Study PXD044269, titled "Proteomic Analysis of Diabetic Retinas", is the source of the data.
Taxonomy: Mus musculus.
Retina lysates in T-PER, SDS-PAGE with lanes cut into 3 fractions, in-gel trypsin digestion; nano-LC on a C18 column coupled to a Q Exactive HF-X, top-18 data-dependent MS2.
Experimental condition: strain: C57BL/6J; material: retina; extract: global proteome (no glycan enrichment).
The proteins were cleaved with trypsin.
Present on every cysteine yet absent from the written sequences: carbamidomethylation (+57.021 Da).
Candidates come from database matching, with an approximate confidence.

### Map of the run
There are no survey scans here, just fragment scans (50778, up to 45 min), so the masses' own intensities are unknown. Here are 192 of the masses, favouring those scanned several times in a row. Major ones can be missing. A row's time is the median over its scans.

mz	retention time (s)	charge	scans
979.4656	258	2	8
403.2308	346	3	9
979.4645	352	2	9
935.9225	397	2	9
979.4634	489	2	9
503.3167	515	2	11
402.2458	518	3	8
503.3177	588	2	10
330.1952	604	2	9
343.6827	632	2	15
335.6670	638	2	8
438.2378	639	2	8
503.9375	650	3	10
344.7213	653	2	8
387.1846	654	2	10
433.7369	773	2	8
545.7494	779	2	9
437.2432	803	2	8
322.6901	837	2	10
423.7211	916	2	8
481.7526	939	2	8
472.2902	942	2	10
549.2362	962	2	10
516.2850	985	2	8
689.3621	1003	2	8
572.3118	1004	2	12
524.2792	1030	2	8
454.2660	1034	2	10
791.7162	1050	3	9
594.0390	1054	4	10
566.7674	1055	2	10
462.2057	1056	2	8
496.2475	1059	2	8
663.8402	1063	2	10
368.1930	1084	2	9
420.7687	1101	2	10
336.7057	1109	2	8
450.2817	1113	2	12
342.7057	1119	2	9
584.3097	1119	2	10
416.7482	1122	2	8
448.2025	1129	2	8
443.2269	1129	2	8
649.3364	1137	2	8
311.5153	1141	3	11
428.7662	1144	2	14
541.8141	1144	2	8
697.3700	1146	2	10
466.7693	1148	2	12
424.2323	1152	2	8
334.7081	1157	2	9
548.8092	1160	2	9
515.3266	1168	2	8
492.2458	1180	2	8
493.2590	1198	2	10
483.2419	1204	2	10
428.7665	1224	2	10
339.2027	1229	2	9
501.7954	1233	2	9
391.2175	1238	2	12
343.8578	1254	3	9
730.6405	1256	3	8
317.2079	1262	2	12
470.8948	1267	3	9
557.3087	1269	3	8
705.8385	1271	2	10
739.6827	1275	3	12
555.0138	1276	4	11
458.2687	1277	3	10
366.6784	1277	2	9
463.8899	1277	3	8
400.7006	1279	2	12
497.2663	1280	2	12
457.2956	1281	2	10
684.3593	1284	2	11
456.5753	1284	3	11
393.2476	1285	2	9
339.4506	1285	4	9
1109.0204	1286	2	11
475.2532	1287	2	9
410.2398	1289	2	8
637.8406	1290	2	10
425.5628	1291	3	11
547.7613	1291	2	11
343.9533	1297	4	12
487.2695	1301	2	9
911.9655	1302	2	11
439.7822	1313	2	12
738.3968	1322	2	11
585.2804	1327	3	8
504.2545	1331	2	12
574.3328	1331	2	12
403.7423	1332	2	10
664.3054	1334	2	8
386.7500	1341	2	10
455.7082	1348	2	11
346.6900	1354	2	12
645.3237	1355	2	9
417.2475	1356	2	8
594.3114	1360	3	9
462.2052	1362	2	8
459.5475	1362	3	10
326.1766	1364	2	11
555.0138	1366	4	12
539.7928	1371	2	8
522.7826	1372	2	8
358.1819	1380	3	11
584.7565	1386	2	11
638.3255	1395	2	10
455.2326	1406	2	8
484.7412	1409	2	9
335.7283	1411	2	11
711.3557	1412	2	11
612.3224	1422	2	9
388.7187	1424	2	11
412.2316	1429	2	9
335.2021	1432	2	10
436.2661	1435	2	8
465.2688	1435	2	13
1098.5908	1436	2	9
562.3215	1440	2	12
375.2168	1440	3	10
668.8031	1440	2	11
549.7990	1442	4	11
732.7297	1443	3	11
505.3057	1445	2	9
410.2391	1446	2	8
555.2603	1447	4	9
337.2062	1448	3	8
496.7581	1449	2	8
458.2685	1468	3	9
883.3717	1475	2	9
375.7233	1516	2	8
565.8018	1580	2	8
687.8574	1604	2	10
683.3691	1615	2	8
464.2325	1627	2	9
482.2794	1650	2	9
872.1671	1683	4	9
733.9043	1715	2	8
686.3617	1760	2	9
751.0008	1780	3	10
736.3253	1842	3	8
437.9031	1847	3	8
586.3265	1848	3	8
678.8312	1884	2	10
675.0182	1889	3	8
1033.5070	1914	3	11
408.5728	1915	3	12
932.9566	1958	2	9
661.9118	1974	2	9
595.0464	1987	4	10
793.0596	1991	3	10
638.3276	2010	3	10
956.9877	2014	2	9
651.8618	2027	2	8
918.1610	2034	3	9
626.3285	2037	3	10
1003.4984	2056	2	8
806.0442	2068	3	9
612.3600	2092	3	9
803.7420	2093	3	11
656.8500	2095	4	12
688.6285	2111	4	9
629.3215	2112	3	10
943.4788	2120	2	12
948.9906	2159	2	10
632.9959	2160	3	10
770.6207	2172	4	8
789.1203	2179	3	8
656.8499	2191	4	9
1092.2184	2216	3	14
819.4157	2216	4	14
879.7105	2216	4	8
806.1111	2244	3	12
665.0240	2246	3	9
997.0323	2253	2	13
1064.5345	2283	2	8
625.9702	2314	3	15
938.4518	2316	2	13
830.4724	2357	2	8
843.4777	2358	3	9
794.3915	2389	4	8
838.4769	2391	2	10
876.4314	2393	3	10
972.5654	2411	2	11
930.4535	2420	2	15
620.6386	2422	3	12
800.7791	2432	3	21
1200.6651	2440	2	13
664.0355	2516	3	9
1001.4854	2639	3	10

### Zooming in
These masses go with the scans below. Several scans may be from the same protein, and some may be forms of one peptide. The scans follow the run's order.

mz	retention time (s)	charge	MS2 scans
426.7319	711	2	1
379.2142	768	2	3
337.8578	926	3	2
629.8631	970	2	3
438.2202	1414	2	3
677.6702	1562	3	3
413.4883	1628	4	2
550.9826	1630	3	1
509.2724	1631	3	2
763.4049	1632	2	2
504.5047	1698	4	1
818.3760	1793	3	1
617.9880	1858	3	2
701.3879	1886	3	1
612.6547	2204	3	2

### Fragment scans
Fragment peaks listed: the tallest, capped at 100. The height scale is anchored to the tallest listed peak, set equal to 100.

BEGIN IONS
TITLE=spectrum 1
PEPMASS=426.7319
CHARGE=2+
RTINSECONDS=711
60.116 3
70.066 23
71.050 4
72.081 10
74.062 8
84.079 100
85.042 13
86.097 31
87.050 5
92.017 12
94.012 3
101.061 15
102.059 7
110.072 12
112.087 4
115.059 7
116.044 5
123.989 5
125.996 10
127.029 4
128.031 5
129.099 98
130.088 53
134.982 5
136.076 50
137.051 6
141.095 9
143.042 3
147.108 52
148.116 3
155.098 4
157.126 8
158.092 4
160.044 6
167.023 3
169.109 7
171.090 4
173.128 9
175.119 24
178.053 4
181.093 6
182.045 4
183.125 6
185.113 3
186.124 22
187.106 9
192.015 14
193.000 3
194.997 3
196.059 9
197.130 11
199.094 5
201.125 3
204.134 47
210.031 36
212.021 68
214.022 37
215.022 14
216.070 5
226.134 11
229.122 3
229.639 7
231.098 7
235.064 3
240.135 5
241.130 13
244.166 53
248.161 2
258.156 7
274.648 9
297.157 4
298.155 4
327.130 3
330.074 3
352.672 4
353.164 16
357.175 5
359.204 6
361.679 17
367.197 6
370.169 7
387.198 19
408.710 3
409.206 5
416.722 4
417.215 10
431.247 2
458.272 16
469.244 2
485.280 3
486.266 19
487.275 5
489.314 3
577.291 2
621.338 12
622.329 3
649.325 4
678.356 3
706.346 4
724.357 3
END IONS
Putative peptide: TREVYGK (0.99)
Explained peaks:
204.134: y2
367.197: y3
298.155: y5++
258.156: b2
387.198: b3
486.266: b4
649.325: b5
706.346: b6
130.088: y1-NH3
186.124: y2-H2O
187.106: y2-NH3
577.291: y5-H2O
241.130: b2-NH3
370.169: b3-NH3
469.244: b4-NH3
359.204: a3
458.272: a4
621.338: a5
678.356: a6
72.081: imm(V)
112.087: imm(R-NH3)
136.076: imm(Y)

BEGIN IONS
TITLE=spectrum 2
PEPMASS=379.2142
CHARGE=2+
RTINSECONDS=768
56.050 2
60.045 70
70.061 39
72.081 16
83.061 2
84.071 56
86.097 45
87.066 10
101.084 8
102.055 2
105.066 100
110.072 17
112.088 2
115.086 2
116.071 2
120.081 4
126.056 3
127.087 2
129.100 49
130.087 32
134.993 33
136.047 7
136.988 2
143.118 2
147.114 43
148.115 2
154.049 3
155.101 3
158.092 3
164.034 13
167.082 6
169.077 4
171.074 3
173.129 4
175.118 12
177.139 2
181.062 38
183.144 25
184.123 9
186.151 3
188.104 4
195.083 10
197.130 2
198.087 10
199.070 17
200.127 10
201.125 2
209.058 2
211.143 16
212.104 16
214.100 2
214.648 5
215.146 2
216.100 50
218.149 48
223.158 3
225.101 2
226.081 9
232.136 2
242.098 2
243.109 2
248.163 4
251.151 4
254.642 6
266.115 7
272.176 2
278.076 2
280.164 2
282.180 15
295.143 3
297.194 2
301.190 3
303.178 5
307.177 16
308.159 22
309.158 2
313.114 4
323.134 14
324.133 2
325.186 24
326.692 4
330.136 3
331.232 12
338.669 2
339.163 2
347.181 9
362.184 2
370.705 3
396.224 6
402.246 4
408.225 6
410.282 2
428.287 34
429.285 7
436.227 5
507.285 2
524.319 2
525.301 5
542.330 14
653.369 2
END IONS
Putative peptide: SQNPLAK (0.99)
Explained peaks:
147.114: y1
218.149: y2
331.232: y3
428.287: y4
214.648: y4++
542.330: y5
216.100: b2
330.136: b3
130.087: y1-NH3
201.125: y2-NH3
525.301: y5-NH3
653.369: y6-NH3
198.087: b2-H2O
199.070: b2-NH3
313.114: b3-NH3
60.045: a1
188.104: a2
370.705: precursor-NH3++
282.180: int PLA
325.186: int NPL
396.224: int NPLA
86.097: imm(L/I)

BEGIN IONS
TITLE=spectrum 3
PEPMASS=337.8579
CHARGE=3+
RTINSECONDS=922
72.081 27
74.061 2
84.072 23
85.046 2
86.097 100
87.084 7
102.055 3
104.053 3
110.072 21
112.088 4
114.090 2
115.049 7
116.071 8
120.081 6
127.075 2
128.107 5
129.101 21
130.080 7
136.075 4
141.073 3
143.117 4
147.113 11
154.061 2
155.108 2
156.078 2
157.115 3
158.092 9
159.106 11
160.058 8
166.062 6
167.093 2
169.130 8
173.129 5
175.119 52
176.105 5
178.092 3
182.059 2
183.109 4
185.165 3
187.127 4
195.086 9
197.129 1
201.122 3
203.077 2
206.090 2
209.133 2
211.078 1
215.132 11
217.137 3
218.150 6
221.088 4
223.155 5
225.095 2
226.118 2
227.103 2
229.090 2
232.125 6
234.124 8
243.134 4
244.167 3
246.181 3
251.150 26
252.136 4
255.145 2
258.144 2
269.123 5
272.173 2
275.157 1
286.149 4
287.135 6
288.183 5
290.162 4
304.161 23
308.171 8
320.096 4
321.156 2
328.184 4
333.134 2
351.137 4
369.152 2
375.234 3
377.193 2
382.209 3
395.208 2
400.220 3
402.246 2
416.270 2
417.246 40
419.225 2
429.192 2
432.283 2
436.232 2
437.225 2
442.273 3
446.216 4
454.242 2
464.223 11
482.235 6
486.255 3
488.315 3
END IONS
Putative peptide: LHGSSILER (0.99)
Explained peaks:
175.119: y1
304.161: y2
417.246: y3
251.150: b2
308.171: b3
395.208: b4
482.235: b5
419.225: b8++
158.092: y1-NH3
286.149: y2-H2O
287.135: y2-NH3
400.220: y3-NH3
290.162: b3-H2O
377.193: b4-H2O
464.223: b5-H2O
223.155: a2
454.242: a5
167.093: int HG-CO
173.129: int SI-CO
195.086: int HG
201.122: int SI
243.134: int LE
369.152: int HGSS
86.097: imm(L/I)
102.055: imm(E)
110.072: imm(H)
112.088: imm(R-NH3)

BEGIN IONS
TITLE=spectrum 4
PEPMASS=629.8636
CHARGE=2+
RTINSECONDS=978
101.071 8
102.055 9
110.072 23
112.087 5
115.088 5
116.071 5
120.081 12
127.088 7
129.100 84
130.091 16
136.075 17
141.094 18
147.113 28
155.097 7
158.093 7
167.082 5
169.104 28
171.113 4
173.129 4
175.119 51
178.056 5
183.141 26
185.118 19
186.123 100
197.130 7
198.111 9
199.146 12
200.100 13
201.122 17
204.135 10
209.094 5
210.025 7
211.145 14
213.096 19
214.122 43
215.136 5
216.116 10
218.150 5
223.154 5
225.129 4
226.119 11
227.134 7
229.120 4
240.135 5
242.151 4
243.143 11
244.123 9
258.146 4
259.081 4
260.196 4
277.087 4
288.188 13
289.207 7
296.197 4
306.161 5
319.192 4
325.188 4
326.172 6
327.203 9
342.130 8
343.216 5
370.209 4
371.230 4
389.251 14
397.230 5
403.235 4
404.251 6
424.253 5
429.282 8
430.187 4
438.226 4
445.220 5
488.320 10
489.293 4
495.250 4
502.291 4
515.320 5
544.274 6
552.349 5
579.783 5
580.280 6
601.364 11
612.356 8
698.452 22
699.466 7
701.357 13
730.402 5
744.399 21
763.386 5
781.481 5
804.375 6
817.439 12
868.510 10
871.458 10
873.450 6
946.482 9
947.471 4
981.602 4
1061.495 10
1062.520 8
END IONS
Putative peptide: NVLSM(+15.99)PIVNKK (0.99)
Explained peaks:
147.113: y1
389.251: y3
488.320: y4
698.452: y6
214.122: b2
327.203: b3
186.123: a2
424.253: int PIVN
552.349: int PIVNK

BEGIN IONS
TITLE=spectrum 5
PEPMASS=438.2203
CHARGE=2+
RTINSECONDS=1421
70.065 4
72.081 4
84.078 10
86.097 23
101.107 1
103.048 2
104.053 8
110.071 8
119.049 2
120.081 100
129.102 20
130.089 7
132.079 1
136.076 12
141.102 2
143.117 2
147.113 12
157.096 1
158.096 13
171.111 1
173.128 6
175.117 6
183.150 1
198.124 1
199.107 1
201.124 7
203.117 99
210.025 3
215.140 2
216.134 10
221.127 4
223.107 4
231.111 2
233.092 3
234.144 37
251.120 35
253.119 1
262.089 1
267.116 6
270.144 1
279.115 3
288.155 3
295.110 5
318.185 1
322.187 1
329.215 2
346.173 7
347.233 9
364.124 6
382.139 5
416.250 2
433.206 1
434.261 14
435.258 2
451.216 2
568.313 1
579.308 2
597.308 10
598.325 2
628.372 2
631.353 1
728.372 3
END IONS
Putative peptide: FMYSLSK (0.99)
Explained peaks:
147.113: y1
234.144: y2
347.233: y3
434.261: y4
728.372: y6
279.115: b2
129.102: y1-H2O
130.089: y1-NH3
216.134: y2-H2O
329.215: y3-H2O
416.250: y4-H2O
579.308: y5-H2O
251.120: a2
173.128: int SL-CO
201.124: int SL
267.116: int MY-CO
270.144: int SLS-H2O
288.155: int SLS
295.110: int MY
451.216: int YSLS
86.097: imm(L/I)
101.107: imm(K)
104.053: imm(M)
120.081: imm(F)
136.076: imm(Y)

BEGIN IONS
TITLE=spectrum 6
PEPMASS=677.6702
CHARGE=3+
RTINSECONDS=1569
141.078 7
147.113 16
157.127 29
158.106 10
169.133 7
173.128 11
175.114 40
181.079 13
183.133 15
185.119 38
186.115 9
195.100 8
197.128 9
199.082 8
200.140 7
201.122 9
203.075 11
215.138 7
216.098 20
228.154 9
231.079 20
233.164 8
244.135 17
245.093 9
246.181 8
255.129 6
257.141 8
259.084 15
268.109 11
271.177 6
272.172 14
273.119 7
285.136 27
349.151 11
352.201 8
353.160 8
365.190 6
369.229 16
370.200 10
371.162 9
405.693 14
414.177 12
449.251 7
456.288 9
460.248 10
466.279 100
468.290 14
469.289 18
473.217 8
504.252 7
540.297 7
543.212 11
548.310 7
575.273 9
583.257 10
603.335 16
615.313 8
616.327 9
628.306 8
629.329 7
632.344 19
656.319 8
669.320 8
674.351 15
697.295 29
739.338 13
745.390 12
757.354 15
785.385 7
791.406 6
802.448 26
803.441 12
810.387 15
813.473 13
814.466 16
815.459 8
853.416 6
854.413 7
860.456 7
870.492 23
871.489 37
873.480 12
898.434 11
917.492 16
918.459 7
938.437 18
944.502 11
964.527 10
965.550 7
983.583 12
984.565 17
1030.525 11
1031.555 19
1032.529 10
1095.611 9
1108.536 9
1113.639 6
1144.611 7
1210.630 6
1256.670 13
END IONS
Putative peptide: FHEEITPM(+15.99)LDGITNNRK (0.90)
Explained peaks:
147.113: y1
632.344: y5
802.448: y7
917.492: y8
285.136: b2
414.177: b3
543.212: b4
757.354: b6
854.413: b7
615.313: y5-NH3
629.329: y11-NH3++
739.338: b6-H2O
257.141: a2
Probably mixed in: LASQGDSIGSQLGPIHPPPR (3+, m/z 676.36): y2 272.172, y4 466.279, y5 603.335, y7 813.473, y8 870.492, y9 983.583

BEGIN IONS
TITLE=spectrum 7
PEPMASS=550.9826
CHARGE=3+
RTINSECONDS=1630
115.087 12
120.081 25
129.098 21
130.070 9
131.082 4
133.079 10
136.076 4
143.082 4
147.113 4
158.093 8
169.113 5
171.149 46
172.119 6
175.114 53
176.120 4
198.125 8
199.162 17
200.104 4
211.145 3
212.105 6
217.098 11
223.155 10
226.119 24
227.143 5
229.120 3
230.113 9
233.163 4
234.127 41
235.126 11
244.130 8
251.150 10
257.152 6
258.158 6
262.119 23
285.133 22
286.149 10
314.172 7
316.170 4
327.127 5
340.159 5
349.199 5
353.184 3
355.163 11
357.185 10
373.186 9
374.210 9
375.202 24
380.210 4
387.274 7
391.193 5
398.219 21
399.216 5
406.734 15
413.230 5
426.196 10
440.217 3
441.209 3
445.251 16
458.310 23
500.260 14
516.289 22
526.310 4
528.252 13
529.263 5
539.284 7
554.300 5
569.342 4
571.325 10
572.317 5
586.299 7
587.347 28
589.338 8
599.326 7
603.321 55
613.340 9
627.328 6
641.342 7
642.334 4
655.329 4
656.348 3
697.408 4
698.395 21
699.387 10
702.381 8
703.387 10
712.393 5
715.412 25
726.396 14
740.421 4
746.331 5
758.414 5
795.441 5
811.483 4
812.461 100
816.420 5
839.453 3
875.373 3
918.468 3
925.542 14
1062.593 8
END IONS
Putative peptide: VVDKFHIPQEALVR (0.99)
Explained peaks:
387.274: y3
458.310: y4
587.347: y5
715.412: y6
812.461: y7
406.734: y7++
925.542: y8
1062.593: y9
314.172: b3
589.338: b5
726.396: b6
158.093: y1-NH3
569.342: y5-H2O
697.408: y6-H2O
698.395: y6-NH3
349.199: y6-H2O++
795.441: y7-NH3
398.219: y7-NH3++
571.325: b5-H2O
572.317: b5-NH3
171.149: a2
355.163: int PQE
413.230: int KFH
426.196: int PQEA
539.284: int PQEAL
120.081: imm(F)
Probably mixed in: NFILDQTNVSAAAQR (3+, m/z 549.95): b2 262.119, b3 375.202, y4 445.251, y5 516.289, y6 603.321

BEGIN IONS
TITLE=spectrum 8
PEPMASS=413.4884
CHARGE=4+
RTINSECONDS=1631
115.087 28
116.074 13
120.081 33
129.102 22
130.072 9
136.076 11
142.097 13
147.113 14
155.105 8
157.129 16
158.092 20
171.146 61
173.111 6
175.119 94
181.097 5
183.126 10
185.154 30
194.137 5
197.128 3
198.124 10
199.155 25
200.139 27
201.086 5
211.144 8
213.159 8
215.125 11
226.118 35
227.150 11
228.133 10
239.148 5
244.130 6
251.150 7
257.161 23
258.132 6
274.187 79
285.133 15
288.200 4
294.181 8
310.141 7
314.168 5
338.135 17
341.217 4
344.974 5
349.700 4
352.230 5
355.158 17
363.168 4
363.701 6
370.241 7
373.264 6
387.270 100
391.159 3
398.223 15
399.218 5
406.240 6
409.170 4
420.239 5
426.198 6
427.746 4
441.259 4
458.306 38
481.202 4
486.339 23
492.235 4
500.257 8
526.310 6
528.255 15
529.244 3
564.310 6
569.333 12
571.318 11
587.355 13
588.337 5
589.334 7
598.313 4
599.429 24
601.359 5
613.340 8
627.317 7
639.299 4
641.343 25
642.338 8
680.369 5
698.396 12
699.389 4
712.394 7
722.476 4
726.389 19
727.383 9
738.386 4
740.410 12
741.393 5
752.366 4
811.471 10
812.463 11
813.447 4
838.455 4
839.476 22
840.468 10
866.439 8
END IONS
Same neutral mass as scan 7, in a different charge state and at about the same time. Shared peaks include that scan's b3, b5, b6, y3, y4, y5 and y7.
Putative peptide: VVDKFHIPQEALVR (0.99)
Explained peaks:
175.119: y1
274.187: y2
387.270: y3
194.137: y3++
458.306: y4
587.355: y5
294.181: y5++
812.463: y7
314.168: b3
589.334: b5
726.389: b6
363.701: b6++
839.476: b7
420.239: b7++
158.092: y1-NH3
257.161: y2-NH3
370.241: y3-NH3
569.333: y5-H2O
349.700: y6-NH3++
398.223: y7-NH3++
571.318: b5-H2O
680.369: b12-H2O++
171.146: a2
698.396: a6
198.124: int PQ-CO
201.086: int EA
211.144: int IP
213.159: int LV
226.118: int PQ
244.130: int DK
251.150: int HI
285.133: int FH
355.158: int PQE
426.198: int PQEA
526.310: int KFHI
528.255: int DKFH
120.081: imm(F)

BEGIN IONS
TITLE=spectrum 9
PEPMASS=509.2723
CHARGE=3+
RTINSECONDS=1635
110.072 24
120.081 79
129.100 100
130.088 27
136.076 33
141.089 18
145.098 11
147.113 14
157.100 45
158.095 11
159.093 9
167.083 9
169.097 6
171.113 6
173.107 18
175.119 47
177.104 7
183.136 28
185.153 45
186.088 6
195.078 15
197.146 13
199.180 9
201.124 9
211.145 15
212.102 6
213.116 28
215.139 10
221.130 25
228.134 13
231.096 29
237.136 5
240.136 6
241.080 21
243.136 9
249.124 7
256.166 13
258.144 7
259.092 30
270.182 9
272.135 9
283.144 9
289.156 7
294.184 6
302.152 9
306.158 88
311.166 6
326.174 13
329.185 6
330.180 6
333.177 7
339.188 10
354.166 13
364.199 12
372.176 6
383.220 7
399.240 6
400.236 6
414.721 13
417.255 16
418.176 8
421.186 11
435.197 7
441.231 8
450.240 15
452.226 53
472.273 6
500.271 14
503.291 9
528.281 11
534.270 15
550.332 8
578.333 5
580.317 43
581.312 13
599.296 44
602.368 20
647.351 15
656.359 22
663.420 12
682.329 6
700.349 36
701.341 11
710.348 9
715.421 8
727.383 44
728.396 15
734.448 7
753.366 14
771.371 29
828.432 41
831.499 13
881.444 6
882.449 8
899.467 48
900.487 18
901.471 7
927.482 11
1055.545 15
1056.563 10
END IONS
Putative peptide: EEIVGVATFYNRK (0.99)
Explained peaks:
147.113: y1
417.255: y3
580.317: y4
727.383: y5
364.199: y5++
828.432: y6
414.721: y6++
899.467: y7
450.240: y7++
1055.545: y9
528.281: y9++
259.092: b2
372.176: b3
130.088: y1-NH3
710.348: y5-NH3
882.449: y7-NH3
441.231: y7-H2O++
241.080: b2-H2O
354.166: b3-H2O
231.096: a2
228.134: int GVA
256.166: int VGV
270.182: int IVG
120.081: imm(F)
136.076: imm(Y)

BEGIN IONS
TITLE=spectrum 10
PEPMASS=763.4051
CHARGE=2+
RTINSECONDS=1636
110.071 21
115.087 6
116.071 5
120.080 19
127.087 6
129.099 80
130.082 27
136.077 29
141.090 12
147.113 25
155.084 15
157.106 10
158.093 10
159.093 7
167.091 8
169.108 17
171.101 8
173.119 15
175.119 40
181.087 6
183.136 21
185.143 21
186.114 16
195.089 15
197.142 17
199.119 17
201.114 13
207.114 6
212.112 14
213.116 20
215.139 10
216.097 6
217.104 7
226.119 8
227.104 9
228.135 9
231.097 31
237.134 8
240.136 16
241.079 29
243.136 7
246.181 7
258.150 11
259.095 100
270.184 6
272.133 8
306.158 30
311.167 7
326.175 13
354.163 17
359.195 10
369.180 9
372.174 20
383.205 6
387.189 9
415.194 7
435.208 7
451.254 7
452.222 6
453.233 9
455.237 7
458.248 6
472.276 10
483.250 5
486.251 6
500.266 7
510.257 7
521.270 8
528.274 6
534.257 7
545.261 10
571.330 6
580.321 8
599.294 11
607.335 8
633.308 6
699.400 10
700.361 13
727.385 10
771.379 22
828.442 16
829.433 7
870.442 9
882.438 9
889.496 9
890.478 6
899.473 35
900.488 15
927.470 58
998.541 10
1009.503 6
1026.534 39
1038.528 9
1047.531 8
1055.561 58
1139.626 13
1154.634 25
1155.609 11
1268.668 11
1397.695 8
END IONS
The same neutral mass as scan 9, in a different charge state and at about the same time. The peaks in common include that scan's b2, b3, y1, y4, y5, y6, y7 and y9.
Putative peptide: EEIVGVATFYNRK (0.50) or KEEIVGVATFYNR (0.40)
Another sequence also explains some of the peaks.
Explained peaks (top candidate):
147.113: y1
580.321: y4
727.385: y5
828.442: y6
899.473: y7
998.541: y8
1055.561: y9
1154.634: y10
259.095: b2
372.174: b3
528.274: b5
882.438: y7-NH3
1038.528: y9-NH3
241.079: b2-H2O
354.163: b3-H2O
453.233: b4-H2O
510.257: b5-H2O
231.097: a2
228.135: int GVA
120.080: imm(F)
136.077: imm(Y)

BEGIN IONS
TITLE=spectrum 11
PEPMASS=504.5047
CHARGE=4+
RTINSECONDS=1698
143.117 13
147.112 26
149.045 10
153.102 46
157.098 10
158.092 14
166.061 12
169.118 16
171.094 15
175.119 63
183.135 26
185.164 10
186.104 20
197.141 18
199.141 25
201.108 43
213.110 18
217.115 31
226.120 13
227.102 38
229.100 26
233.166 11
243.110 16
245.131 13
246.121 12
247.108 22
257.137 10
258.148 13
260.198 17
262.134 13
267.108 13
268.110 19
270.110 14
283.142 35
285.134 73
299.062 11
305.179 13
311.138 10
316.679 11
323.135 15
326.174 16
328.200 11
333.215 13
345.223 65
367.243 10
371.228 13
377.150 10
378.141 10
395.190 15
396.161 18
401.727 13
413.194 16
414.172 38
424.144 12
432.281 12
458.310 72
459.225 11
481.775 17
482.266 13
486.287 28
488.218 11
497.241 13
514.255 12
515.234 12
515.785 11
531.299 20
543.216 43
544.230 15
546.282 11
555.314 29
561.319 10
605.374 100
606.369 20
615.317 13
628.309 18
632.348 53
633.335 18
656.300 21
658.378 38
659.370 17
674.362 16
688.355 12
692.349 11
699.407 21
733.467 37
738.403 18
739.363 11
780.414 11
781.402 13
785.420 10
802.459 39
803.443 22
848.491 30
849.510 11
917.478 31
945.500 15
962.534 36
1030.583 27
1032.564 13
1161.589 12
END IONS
Compared with scan 6, this peptide measures about 16.00 Da lighter. Shared peaks include that scan's b2, b3, b4, y1, y5, y7 and y8.
Putative peptide: FHEEITPMLDGITNNRK (0.99)
Explained peaks:
147.112: y1
531.299: y4
632.348: y5
316.679: y5++
802.459: y7
401.727: y7++
917.478: y8
1030.583: y9
515.785: y9++
1161.589: y10
285.134: b2
414.172: b3
543.216: b4
656.300: b5
615.317: y5-NH3
785.420: y7-NH3
396.161: b3-H2O
257.137: a2
628.309: a5

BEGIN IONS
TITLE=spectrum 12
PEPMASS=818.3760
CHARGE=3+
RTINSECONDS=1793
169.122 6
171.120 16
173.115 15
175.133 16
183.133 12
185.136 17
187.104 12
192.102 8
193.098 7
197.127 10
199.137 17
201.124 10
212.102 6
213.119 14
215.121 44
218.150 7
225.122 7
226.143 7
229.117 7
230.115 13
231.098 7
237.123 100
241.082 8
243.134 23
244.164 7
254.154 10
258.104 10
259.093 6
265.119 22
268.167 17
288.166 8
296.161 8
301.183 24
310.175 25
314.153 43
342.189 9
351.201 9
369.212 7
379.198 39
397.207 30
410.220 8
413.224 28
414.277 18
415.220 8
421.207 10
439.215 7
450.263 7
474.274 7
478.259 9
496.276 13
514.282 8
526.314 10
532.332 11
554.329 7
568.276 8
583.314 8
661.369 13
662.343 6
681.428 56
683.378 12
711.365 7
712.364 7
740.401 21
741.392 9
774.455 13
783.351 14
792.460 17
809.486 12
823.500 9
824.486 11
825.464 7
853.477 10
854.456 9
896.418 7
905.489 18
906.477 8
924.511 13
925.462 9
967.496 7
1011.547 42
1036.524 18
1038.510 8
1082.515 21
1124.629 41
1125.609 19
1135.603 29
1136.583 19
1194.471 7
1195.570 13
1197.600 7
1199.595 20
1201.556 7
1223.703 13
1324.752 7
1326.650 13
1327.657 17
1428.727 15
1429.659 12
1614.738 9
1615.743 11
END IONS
Putative peptide: TYESTQEWTQYMMLEQTRK (0.90)
Explained peaks:
661.369: y5
774.455: y6
905.489: y7
1036.524: y8
1199.595: y9
1327.657: y10
265.119: b2
237.123: a2

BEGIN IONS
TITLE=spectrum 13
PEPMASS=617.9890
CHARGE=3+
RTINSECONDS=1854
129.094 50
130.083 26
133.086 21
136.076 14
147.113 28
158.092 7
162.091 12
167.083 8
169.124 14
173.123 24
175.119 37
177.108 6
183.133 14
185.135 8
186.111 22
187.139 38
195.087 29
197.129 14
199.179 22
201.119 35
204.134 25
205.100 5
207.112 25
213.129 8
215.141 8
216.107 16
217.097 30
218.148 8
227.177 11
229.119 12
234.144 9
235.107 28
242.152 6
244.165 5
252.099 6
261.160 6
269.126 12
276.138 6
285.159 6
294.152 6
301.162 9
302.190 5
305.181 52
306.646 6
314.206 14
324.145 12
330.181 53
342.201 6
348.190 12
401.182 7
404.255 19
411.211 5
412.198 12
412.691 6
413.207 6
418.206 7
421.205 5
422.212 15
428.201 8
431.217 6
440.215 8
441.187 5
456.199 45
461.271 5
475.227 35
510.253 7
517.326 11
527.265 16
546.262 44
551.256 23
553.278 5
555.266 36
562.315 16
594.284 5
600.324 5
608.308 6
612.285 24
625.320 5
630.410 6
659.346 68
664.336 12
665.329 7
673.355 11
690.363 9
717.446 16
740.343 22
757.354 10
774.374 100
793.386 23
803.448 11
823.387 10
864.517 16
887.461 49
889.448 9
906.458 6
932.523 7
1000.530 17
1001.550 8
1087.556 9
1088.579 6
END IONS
Putative peptide: HGFNVGQTM(+15.99)FSLLVTGK (0.99)
Explained peaks:
147.113: y1
204.134: y2
305.181: y3
404.255: y4
517.326: y5
630.410: y6
717.446: y7
864.517: y8
195.087: b2
456.199: b4
555.266: b5
612.285: b6
306.646: b6++
740.343: b7
421.205: b8++
774.374: b14++
690.363: y13-NH3++
324.145: b3-H2O
594.284: b6-H2O
823.387: b8-H2O
412.198: b8-H2O++
412.691: b8-NH3++
428.201: a4
314.206: int SLL
330.181: int FSL-H2O
348.190: int FSL
418.206: int GFNV
461.271: int FSLL

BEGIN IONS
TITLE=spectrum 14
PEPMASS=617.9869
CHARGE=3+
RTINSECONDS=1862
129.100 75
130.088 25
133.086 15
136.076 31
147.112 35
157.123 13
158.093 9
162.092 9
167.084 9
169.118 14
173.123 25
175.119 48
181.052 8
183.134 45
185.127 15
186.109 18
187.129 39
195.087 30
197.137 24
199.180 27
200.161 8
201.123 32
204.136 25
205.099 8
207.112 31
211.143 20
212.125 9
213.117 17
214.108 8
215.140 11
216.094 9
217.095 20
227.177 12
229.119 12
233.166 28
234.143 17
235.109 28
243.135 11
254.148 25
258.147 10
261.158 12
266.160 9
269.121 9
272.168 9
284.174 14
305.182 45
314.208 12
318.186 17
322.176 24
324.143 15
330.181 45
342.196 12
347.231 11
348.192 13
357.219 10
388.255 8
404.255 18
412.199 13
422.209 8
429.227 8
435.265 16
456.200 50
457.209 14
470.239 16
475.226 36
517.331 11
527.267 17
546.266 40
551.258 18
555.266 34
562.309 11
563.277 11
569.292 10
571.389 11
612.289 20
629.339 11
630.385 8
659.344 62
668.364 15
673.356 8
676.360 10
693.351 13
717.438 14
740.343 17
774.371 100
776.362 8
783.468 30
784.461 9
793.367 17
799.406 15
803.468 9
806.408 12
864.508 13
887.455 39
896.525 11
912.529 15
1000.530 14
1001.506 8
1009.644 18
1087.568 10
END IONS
The same precursor as scan 13 and at about the same time. Shared peaks include that scan's b7, y1, y2, y3, y4, y5, y7 and y8.
Putative peptide: HGFNVGQTM(+15.99)FSLLVTGK (0.99)
Explained peaks:
147.112: y1
204.136: y2
305.182: y3
404.255: y4
517.331: y5
717.438: y7
864.508: y8
195.087: b2
456.200: b4
555.266: b5
612.289: b6
740.343: b7
130.088: y1-NH3
324.143: b3-H2O
412.199: b8-H2O++
527.267: a5

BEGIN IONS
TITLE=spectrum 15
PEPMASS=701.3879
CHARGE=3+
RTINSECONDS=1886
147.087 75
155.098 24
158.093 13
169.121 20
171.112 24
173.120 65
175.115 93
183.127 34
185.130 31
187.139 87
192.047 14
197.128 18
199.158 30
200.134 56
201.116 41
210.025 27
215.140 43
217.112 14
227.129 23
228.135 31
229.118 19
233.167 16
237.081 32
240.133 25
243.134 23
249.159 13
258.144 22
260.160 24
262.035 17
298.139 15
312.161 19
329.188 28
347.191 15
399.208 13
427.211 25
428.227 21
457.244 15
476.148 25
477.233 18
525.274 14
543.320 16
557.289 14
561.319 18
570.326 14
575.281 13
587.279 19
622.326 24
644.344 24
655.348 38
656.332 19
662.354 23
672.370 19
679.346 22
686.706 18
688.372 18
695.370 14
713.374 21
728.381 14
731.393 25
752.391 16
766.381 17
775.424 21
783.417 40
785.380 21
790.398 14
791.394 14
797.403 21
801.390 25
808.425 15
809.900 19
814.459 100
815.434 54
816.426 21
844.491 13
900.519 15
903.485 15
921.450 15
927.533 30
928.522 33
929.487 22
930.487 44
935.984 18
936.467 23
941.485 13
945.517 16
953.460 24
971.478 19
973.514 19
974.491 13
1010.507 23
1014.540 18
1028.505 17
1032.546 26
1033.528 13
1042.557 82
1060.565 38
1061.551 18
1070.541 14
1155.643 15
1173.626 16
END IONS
Putative peptide: TLLRDESLNIFQNLNRR (0.90)
Explained peaks:
752.391: y12++
215.140: b2
728.381: b6
815.434: b7
928.522: b8
1042.557: b9
1155.643: b10
158.093: y1-NH3
783.417: y6-NH3
930.487: y7-NH3
801.390: y13-NH3++
935.984: y15-NH3++
197.128: b2-H2O
797.403: b7-H2O
399.208: b7-H2O++
900.519: a8
695.370: precursor-H2O+++

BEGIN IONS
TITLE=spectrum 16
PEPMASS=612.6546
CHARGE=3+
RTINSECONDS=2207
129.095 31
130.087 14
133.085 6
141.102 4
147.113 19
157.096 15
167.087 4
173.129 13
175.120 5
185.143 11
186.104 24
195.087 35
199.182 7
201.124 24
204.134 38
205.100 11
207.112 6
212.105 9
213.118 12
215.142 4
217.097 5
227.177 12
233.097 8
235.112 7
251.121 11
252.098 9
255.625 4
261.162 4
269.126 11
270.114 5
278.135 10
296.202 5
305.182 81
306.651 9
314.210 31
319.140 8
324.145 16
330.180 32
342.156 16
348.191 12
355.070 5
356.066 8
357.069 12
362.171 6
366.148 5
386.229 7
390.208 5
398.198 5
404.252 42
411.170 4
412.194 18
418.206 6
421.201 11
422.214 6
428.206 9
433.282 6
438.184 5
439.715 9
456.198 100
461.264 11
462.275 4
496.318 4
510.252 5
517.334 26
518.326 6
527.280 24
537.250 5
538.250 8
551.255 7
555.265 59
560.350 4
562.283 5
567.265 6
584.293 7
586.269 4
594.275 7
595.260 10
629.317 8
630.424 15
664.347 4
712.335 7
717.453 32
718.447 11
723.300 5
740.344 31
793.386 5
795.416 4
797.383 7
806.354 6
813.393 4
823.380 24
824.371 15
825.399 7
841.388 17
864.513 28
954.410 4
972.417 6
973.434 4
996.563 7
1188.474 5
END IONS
Against scan 14, this peptide measures about 16.00 Da lighter. Shared peaks include that scan's b7, y1, y2, y3, y4, y5, y7 and y8.
Putative peptide: HGFNVGQTMFSLLVTGK (0.99)
Explained peaks:
147.113: y1
204.134: y2
305.182: y3
404.252: y4
517.334: y5
630.424: y6
717.453: y7
864.513: y8
195.087: b2
342.156: b3
456.198: b4
555.265: b5
278.135: b5++
306.651: b6++
740.344: b7
841.388: b8
421.201: b8++
972.417: b9
130.087: y1-NH3
324.145: b3-H2O
438.184: b4-H2O
537.250: b5-H2O
538.250: b5-NH3
594.275: b6-H2O
595.260: b6-NH3
362.171: b7-NH3++
823.380: b8-H2O
824.371: b8-NH3
412.194: b8-H2O++
954.410: b9-H2O
551.255: b10-H2O++
428.206: a4
157.096: int VG
173.129: int SL-CO
199.182: int LL-CO
201.124: int SL
205.100: int TM-CO
227.177: int LL
233.097: int TM
314.210: int SLL
319.140: int GFN
330.180: int FSL-H2O
348.191: int FSL
366.148: int MFS
418.206: int GFNV

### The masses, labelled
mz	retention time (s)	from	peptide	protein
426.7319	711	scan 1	TREVYGK	Pde6a
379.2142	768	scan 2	SQNPLAK	Pde6a (or a close relative)
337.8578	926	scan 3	LHGSSILER	Pde6a (or a close relative)
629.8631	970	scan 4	NVLSM(+15.99)PIVNKK	Pde6a (or a close relative)
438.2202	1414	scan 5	FMYSLSK	Pde6a
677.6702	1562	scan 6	FHEEITPM(+15.99)LDGITNNRK	Pde6a
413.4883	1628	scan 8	VVDKFHIPQEALVR	Pde6a
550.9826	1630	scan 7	VVDKFHIPQEALVR	Pde6a
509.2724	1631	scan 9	EEIVGVATFYNRK	Pde6a (or a close relative)
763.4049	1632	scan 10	EEIVGVATFYNRK (uncertain)	Pde6a (or a close relative), if the peptide is right
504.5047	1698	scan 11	FHEEITPMLDGITNNRK	Pde6a
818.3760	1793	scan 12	TYESTQEWTQYMMLEQTRK	Pde6a
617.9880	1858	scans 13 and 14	HGFNVGQTM(+15.99)FSLLVTGK	Pde6a
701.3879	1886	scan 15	TLLRDESLNIFQNLNRR	Pde6a
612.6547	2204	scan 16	HGFNVGQTMFSLLVTGK	Pde6a

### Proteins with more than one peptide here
- Scans 1, 2, 3, 4, 5, 6, 7, 8, 9, 11, 12, 13, 14, 15 and 16: 11 peptides of Rod cGMP-specific 3',5'-cyclic phosphodiesterase subunit alpha (Pde6a, P27664). These scans cover residues 384-407, 471-477, 531-551, 563-579, 614-629, 637-653, 690-708 and 791-807 of its 859 residues. 4 of the peptides could also come from a close relative. Scan 10 may belong here too.